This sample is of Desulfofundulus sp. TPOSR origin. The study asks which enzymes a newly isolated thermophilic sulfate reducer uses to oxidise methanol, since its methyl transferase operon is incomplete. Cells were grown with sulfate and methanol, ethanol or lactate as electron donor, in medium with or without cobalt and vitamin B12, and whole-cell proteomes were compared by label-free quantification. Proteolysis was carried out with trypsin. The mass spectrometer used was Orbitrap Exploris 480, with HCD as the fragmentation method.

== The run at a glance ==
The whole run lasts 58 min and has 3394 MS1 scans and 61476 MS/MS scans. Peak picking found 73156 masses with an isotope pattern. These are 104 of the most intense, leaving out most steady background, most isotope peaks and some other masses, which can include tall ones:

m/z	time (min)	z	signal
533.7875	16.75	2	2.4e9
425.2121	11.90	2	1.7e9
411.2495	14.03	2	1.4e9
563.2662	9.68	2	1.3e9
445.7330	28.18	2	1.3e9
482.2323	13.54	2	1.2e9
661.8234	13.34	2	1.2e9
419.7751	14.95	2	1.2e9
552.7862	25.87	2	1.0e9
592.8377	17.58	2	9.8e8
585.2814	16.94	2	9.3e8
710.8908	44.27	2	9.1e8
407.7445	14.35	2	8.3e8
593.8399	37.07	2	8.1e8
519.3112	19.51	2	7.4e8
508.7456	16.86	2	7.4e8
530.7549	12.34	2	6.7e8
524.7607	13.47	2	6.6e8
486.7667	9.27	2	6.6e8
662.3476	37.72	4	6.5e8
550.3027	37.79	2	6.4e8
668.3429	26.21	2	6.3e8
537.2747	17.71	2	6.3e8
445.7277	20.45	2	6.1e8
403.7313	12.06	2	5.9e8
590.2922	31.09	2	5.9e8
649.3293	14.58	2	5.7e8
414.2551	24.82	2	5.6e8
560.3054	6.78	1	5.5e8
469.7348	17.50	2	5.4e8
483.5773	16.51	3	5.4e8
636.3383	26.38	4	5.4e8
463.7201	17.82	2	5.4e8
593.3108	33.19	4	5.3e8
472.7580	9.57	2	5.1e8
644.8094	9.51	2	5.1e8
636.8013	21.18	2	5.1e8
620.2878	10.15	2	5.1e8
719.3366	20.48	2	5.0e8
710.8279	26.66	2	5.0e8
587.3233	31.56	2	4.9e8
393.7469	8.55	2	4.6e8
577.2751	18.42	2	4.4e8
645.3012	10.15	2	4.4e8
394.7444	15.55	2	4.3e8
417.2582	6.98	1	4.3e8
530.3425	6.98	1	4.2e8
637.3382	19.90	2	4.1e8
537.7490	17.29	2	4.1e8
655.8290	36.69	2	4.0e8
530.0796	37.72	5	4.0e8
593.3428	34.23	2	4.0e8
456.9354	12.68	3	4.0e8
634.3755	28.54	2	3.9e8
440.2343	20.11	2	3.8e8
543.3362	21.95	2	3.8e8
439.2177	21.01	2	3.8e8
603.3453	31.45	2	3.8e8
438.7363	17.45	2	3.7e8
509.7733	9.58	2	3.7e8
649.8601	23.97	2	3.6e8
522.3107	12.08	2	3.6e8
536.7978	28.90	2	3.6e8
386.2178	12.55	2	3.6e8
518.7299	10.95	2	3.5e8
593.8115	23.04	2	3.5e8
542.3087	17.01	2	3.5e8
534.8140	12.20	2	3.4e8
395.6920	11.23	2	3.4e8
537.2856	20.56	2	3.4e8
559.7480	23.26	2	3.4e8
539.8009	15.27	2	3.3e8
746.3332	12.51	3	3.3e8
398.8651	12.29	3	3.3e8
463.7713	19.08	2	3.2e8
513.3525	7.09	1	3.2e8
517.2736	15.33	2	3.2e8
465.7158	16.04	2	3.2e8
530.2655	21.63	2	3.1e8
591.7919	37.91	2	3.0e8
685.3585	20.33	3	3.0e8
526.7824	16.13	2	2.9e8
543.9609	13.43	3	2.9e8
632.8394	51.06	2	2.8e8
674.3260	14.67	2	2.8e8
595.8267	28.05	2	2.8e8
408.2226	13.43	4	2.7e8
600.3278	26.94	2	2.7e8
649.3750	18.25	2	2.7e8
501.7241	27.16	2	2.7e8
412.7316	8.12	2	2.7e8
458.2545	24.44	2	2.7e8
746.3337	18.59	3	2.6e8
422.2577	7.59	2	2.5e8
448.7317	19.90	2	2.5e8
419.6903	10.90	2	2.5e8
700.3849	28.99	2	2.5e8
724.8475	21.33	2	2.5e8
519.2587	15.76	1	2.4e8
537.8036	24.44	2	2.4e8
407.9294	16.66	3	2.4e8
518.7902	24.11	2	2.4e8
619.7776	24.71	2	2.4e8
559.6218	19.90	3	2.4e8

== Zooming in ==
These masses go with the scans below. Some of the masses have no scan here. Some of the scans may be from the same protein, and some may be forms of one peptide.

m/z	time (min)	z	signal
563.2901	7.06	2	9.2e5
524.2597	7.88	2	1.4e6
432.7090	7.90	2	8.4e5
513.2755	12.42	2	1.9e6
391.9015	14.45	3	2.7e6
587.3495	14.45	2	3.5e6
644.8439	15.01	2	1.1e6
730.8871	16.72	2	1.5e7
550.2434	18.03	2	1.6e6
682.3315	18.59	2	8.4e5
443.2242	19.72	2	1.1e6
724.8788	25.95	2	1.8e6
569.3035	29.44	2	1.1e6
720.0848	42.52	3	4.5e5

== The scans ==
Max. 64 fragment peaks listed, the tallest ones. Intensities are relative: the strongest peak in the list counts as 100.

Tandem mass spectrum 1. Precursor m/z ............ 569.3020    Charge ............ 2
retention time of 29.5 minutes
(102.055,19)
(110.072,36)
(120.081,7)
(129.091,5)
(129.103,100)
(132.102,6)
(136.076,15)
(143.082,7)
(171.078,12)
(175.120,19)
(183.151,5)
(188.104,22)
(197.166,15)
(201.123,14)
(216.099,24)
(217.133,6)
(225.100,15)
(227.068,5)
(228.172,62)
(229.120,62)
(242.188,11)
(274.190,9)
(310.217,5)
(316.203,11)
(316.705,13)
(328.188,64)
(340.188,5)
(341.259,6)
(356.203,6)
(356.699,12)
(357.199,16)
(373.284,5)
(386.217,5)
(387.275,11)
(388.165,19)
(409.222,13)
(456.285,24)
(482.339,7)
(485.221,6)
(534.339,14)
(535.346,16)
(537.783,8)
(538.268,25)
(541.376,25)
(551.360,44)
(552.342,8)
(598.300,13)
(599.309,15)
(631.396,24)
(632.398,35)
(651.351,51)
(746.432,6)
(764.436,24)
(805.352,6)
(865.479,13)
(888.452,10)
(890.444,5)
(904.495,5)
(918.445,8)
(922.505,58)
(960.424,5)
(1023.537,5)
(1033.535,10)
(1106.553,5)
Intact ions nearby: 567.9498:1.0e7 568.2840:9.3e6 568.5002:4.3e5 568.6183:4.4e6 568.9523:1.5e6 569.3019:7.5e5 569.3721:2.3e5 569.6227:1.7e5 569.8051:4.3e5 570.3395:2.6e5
Annotation:
175.12  y1
409.22  y3
538.27  y4
651.35  y5
764.44  y6
865.48  y7
922.51  y8
216.10  b2
746.43  y6-18
904.50  y8-18
188.10  a2
102.06  immonium E
120.08  immonium F
Possible sequences:
  NTGTLLESFR	confident, 99%

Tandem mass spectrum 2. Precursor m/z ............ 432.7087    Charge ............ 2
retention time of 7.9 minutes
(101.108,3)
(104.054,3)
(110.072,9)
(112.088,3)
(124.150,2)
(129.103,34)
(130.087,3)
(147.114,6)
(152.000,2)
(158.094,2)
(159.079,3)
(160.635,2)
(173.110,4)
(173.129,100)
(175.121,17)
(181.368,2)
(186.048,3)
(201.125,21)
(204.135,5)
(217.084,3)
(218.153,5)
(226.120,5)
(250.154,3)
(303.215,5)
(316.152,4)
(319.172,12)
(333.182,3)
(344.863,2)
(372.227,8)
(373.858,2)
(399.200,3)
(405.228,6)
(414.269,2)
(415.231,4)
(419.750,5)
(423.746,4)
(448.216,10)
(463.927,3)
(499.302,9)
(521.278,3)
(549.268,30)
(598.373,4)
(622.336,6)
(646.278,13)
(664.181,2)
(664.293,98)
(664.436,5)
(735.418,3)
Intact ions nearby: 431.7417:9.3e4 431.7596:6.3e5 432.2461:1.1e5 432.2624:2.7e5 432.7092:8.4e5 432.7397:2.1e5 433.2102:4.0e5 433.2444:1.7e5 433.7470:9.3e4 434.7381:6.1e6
Annotation:
175.12  y1
319.17  y3
448.22  y4
549.27  y5
664.29  y6
201.13  b2
316.15  b3
158.09  y1-17
646.28  y6-18
173.13  a2
217.08  DT internal
112.09  immonium R-17
Possible sequences:
  SLDTEGSR	confident, 99%

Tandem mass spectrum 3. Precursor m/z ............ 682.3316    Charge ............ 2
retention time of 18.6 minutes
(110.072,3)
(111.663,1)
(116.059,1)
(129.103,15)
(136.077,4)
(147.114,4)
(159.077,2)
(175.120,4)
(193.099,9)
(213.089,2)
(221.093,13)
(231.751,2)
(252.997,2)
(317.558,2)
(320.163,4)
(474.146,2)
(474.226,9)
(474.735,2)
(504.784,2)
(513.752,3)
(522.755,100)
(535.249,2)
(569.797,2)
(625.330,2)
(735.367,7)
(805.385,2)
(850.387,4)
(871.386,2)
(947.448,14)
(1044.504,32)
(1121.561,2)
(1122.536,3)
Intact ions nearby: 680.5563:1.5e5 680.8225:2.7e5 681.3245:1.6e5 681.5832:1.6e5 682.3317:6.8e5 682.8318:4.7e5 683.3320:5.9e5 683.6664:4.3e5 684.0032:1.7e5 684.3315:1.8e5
Annotation:
175.12  y1
535.25  y5
735.37  y7
850.39  y8
947.45  y9
474.23  y9^2+
1044.50  y10
522.76  y10^2+
221.09  b2
320.16  b3
513.75  y10-18^2+
193.10  a2
159.08  GT internal
213.09  PD internal
136.08  immonium Y
Possible sequences:
  GYVPPDSISGTDR	confident, 99%

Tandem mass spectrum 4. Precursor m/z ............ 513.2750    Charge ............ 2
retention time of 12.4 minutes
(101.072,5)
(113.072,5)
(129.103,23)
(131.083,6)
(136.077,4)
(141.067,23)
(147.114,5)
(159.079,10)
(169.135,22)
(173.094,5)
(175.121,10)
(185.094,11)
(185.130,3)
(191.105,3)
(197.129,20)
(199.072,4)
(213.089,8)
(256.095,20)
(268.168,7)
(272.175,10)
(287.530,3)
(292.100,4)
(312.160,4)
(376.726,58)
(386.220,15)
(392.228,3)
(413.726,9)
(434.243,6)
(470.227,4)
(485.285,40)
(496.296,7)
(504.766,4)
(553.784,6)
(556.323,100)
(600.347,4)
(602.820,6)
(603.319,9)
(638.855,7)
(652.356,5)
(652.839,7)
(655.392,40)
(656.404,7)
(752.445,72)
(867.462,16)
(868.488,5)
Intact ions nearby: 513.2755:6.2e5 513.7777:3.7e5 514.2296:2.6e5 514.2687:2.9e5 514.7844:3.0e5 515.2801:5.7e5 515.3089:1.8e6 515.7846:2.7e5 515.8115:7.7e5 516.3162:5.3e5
Annotation:
175.12  y1
272.18  y2
386.22  y3
485.29  y4
556.32  y5
655.39  y6
752.45  y7
376.73  y7^2+
867.46  y8
434.24  y8^2+
159.08  b2
470.23  b5
141.07  b2-18
256.10  b3-18
131.08  a2
504.77  precursor-17^2+
169.14  PV-28 internal
185.09  DP-28 internal
197.13  PV internal
213.09  DP internal
268.17  PVA internal
Possible sequences:
  GTDPVAVNPR	confident, 99%

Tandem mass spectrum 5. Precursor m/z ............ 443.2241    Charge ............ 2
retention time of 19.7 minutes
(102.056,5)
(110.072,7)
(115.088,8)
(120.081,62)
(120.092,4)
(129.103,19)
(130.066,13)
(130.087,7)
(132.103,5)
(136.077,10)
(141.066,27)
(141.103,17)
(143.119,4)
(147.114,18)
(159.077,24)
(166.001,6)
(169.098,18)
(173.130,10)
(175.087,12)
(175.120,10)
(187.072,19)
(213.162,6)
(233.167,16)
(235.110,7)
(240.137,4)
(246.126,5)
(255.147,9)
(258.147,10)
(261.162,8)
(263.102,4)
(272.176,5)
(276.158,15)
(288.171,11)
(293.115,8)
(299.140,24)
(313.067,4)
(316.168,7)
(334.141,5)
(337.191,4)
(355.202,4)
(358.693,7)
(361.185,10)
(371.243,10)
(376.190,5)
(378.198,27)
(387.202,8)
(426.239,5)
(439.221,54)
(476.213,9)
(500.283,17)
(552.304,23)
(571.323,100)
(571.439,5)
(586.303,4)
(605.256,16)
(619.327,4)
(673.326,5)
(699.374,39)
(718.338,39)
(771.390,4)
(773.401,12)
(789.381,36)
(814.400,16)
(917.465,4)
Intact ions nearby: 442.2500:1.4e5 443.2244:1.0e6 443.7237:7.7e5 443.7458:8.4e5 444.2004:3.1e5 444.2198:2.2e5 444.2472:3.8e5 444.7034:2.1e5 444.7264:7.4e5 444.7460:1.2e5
Annotation:
147.11  y1
276.16  y2
439.22  y3
552.30  y4
699.37  y5
814.40  y6
187.07  b2
334.14  b3
129.10  y1-18
130.09  y1-17
258.15  y2-18
159.08  a2
376.19  DFI internal
102.06  immonium E
120.08  immonium F
136.08  immonium Y
Possible sequences:
  ADFIYEK	confident, 99%

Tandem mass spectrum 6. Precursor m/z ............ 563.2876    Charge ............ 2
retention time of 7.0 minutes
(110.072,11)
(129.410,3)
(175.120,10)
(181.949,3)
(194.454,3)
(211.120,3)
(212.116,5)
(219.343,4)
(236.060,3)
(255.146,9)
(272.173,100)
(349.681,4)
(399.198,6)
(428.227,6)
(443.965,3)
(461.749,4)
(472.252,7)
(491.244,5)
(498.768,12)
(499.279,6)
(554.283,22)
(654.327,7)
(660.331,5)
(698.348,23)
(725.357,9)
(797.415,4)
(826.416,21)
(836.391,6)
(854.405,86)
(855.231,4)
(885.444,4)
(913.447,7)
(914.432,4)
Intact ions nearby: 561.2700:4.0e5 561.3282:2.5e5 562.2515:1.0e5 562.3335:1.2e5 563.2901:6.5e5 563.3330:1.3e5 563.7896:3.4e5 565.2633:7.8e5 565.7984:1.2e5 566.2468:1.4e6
Annotation:
175.12  y1
272.17  y2
472.25  y4
698.35  y6
349.68  y6^2+
498.77  y9^2+
428.23  b4
654.33  b6
725.36  b7
854.41  b8
255.15  y2-17
836.39  b8-18
554.28  precursor-18^2+
Possible sequences:
  EAARPEAEPR	confident, 99%

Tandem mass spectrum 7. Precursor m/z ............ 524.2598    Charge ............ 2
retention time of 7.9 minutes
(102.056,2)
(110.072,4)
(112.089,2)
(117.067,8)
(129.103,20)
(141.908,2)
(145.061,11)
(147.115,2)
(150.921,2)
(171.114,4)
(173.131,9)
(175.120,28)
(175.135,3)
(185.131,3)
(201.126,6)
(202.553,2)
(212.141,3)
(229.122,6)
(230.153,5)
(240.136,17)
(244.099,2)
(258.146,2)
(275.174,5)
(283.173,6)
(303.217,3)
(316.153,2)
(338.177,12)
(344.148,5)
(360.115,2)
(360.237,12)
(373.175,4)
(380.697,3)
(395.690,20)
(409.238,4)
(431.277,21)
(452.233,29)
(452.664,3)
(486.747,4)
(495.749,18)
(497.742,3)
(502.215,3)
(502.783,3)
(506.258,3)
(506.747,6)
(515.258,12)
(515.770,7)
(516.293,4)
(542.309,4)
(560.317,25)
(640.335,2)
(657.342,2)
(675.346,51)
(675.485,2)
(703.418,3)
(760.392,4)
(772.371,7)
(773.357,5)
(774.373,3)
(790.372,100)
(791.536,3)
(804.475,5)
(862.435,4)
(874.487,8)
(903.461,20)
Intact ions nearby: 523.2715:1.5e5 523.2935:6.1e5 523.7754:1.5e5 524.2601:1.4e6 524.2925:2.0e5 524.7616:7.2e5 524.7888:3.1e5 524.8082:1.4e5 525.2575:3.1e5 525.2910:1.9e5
Annotation:
175.12  y1
303.22  y2
360.24  y3
431.28  y4
560.32  y5
675.35  y6
338.18  y6^2+
790.37  y7
395.69  y7^2+
903.46  y8
452.23  y8^2+
495.75  y9^2+
145.06  b2
258.15  b3
373.18  b4
542.31  y5-18
657.34  y6-18
486.75  y9-18^2+
240.14  b3-18
117.07  a2
230.15  a3
515.26  precursor-18^2+
173.13  SL-28 internal
201.13  SL internal
229.12  LD internal
316.15  SLD internal
344.15  LDD internal
102.06  immonium E
112.09  immonium R-17
Possible sequences:
  GSLDDEAGKR	confident, 99%

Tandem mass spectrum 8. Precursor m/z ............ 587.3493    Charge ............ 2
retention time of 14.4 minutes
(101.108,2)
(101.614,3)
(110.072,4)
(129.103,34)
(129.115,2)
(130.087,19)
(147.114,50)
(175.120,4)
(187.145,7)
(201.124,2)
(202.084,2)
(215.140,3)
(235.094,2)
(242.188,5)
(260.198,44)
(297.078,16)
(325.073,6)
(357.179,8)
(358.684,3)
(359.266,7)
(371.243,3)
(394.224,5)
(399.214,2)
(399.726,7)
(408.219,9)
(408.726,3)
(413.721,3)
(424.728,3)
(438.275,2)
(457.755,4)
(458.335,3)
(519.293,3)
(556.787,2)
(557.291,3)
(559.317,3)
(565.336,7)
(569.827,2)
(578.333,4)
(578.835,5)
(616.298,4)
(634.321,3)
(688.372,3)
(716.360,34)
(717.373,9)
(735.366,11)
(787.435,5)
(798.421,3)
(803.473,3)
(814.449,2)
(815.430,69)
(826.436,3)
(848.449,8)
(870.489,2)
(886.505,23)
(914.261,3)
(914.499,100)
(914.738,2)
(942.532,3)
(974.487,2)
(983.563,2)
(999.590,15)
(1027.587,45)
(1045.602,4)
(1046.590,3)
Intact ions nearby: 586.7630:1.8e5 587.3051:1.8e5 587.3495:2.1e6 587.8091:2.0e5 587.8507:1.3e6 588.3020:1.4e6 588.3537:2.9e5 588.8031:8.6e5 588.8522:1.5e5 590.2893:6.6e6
Annotation:
147.11  y1
260.20  y2
359.27  y3
458.34  y4
215.14  b2
371.24  b3
716.36  b6
358.68  b6^2+
815.43  b7
408.22  b7^2+
914.50  b8
457.76  b8^2+
1027.59  b9
129.10  y1-18
130.09  y1-17
242.19  y2-18
942.53  y8-17
399.21  b7-18^2+
187.15  a2
787.44  a7
886.51  a8
999.59  a9
578.84  precursor-17^2+
101.11  immonium K
129.12  immonium R
Possible sequences:
  TIRSEEVVLK	confident, 99%

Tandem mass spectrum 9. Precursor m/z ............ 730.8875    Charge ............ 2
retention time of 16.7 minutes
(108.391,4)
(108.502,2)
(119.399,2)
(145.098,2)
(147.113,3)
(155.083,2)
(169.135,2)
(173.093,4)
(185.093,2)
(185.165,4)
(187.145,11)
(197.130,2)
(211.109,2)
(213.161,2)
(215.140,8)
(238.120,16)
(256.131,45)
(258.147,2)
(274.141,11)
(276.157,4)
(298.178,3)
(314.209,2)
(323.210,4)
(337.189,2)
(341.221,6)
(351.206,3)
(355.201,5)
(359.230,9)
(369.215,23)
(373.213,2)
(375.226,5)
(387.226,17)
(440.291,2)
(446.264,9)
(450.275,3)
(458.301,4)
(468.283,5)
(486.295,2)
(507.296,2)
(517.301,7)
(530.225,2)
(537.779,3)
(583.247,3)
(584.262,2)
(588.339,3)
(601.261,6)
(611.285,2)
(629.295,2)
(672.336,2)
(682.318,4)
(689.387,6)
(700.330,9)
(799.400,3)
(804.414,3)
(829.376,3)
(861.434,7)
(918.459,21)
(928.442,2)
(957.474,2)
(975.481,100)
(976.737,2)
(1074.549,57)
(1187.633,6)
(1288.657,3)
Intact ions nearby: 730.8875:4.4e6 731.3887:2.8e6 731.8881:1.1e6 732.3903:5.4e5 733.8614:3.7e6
Annotation:
147.11  y1
276.16  y2
375.23  y3
446.26  y4
517.30  y5
588.34  y6
689.39  y7
804.41  y8
861.43  y9
918.46  y10
975.48  y11
1074.55  y12
537.78  y12^2+
1187.63  y13
173.09  b2
274.14  b3
387.23  b4
486.30  b5
258.15  y2-18
957.47  y11-18
155.08  b2-18
256.13  b3-18
369.22  b4-18
468.28  b5-18
145.10  a2
359.23  a4
458.30  a5
185.17  IV-28 internal
187.15  TI-28 internal
197.13  TI-18 internal
213.16  IV internal
215.14  TI internal
314.21  TIV internal
Possible sequences:
  ATTIVGGGDTAAAVEK	confident, 99%

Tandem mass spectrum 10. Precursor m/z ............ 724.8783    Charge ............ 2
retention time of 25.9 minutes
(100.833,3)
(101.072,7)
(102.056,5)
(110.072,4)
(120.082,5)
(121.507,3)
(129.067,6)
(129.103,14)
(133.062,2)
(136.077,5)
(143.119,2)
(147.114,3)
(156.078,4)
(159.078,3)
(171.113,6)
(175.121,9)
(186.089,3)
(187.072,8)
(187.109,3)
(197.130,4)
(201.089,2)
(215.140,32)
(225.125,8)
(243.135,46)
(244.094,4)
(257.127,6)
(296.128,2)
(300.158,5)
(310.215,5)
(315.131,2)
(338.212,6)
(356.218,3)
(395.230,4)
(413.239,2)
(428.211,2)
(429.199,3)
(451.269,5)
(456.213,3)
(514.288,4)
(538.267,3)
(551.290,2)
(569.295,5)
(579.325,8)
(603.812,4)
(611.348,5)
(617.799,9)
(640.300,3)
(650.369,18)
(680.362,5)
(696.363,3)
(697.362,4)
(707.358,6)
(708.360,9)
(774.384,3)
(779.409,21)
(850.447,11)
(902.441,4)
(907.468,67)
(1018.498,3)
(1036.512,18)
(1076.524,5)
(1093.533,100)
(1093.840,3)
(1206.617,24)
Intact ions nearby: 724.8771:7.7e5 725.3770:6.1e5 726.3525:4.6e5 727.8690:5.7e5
Annotation:
175.12  y1
451.27  y3
579.33  y4
650.37  y5
779.41  y6
850.45  y7
907.47  y8
1036.51  y9
1093.53  y10
1206.62  y11
603.81  y11^2+
243.14  b2
356.22  b3
413.24  b4
1018.50  y9-18
538.27  y10-18^2+
225.13  b2-18
338.21  b3-18
395.23  b4-18
102.06  a1
215.14  a2
129.07  GA internal
143.12  IG-28 internal
159.08  GE-28 internal
171.11  IG internal
187.07  GE internal
201.09  AE internal
244.09  GEG internal
300.16  IGE internal
315.13  GEGA internal
101.07  immonium Q
136.08  immonium Y
Possible sequences:
  ELIGEGAEAQIYR	confident, 99%

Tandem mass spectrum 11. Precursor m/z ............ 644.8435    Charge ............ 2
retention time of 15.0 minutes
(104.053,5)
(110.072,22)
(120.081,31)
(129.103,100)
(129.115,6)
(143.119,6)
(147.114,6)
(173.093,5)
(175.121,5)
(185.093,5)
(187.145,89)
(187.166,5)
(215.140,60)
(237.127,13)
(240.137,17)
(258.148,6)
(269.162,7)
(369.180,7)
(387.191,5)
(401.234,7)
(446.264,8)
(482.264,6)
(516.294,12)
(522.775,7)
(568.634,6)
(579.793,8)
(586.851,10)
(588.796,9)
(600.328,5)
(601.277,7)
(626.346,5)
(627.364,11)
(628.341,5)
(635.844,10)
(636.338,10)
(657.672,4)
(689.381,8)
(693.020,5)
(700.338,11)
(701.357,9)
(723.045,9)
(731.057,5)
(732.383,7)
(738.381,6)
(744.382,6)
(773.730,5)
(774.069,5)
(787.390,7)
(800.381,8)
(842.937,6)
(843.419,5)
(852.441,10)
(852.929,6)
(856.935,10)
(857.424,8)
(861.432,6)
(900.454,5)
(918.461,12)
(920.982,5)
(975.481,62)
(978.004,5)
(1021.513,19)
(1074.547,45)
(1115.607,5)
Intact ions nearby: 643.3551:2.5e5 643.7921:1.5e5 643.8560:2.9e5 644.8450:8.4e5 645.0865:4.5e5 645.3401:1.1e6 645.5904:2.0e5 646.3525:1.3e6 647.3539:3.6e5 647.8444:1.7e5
Compared with scan 9, this peptide measures about 172.09 Da lighter. The peaks in common include that scan's y1, y4, y7, y9, y10, y11 and y12. Shifted by that mass: scan 9's b4 to 215.14 (b2 here).
Annotation:
147.11  y1
446.26  y4
689.38  y7
861.43  y9
918.46  y10
975.48  y11
1074.55  y12
215.14  b2
701.36  b8
843.42  b10
129.10  y1-18
258.15  y2-18
787.39  y8-17
900.45  y10-18
187.15  a2
635.84  precursor-18^2+
636.34  precursor-17^2+
173.09  TA internal
Possible sequences:
  TIVGGGDTAAAVEK	confident, 99%

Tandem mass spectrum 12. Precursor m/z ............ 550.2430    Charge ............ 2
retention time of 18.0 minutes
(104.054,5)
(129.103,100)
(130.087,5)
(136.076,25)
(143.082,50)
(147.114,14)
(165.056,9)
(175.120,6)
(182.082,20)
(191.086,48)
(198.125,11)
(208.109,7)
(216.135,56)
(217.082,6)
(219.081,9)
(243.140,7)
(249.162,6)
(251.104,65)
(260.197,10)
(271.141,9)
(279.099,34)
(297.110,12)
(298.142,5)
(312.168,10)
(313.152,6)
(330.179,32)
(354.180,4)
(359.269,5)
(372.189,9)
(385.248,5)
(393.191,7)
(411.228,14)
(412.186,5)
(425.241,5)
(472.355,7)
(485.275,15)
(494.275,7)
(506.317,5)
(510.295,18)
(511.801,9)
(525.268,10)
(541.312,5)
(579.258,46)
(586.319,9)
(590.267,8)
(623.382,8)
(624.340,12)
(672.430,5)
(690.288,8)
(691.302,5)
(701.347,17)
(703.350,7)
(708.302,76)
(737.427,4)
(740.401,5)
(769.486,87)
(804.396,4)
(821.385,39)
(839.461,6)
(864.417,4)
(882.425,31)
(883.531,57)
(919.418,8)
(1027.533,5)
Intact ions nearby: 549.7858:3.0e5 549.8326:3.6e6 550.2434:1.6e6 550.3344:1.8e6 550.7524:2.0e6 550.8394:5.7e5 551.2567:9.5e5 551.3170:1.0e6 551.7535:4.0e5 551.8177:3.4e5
Annotation:
175.12  y1
393.19  y3
579.26  y5
708.30  y6
821.39  y7
279.10  b2
690.29  y6-18
251.10  a2
104.05  immonium M
136.08  immonium Y
Possible sequences:
  DYIEGESMR	confident, 99%

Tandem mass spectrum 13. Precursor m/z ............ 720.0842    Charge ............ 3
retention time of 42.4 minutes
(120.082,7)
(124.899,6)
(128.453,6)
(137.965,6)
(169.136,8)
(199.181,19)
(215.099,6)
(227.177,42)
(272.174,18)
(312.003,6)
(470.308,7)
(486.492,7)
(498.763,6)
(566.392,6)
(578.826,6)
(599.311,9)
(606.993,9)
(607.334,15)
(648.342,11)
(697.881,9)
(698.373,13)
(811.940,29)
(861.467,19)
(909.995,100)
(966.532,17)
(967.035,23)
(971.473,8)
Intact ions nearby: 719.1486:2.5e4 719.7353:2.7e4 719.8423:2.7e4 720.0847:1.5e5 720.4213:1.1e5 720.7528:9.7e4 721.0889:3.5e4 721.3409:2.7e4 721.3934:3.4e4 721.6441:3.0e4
Annotation:
272.17  y2
498.76  y9^2+
648.34  y12^2+
697.88  y13^2+
811.94  y15^2+
861.47  y16^2+
910.00  y17^2+
966.53  y18^2+
227.18  b2
199.18  a2
967.04  y18^2+ isotope
Possible sequences:
  LLLPVDLVVAEAARPEAEPR	probable, 90%

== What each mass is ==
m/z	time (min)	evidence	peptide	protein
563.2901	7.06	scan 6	EAARPEAEPR	pgk
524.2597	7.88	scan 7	GSLDDEAGKR	Serine/threonine protein kinase (A0A1M6E0S9)
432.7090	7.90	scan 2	SLDTEGSR	Serine/threonine protein kinase (A0A1M6E0S9)
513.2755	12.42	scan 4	GTDPVAVNPR	Serine/threonine protein kinase (A0A1M6E0S9)
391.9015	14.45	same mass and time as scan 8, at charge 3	TIRSEEVVLK	Serine/threonine protein kinase (A0A1M6E0S9)
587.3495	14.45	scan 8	TIRSEEVVLK	Serine/threonine protein kinase (A0A1M6E0S9)
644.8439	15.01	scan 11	TIVGGGDTAAAVEK	pgk
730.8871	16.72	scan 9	ATTIVGGGDTAAAVEK	pgk
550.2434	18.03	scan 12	DYIEGESMR	Serine/threonine protein kinase (A0A1M6E0S9)
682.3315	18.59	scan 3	GYVPPDSISGTDR	Serine/threonine protein kinase (A0A1M6E0S9)
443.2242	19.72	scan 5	ADFIYEK	Serine/threonine protein kinase (A0A1M6E0S9)
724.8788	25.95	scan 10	ELIGEGAEAQIYR	Serine/threonine protein kinase (A0A1M6E0S9)
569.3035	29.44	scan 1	NTGTLLESFR	Serine/threonine protein kinase (A0A1M6E0S9)
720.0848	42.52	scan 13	LLLPVDLVVAEAARPEAEPR	pgk

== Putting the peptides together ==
- Scans 1, 2, 3, 4, 5, 7, 8, 10 and 12: 9 peptides of Serine/threonine protein kinase (SAMN02745219_01084, A0A1M6E0S9, Desulfofundulus thermosubterraneus). These scans cover residues 622-629, 631-640, 654-666, 669-678, 724-732, 812-824, 990-996, 1077-1086 and 1315-1324 of its 1517 residues.
- Scans 6, 9, 11 and 13: 4 peptides of Phosphoglycerate kinase (pgk, A0A1M6C497, Desulfofundulus thermosubterraneus). These scans cover residues 260-279 and 343-358 of its 395 residues.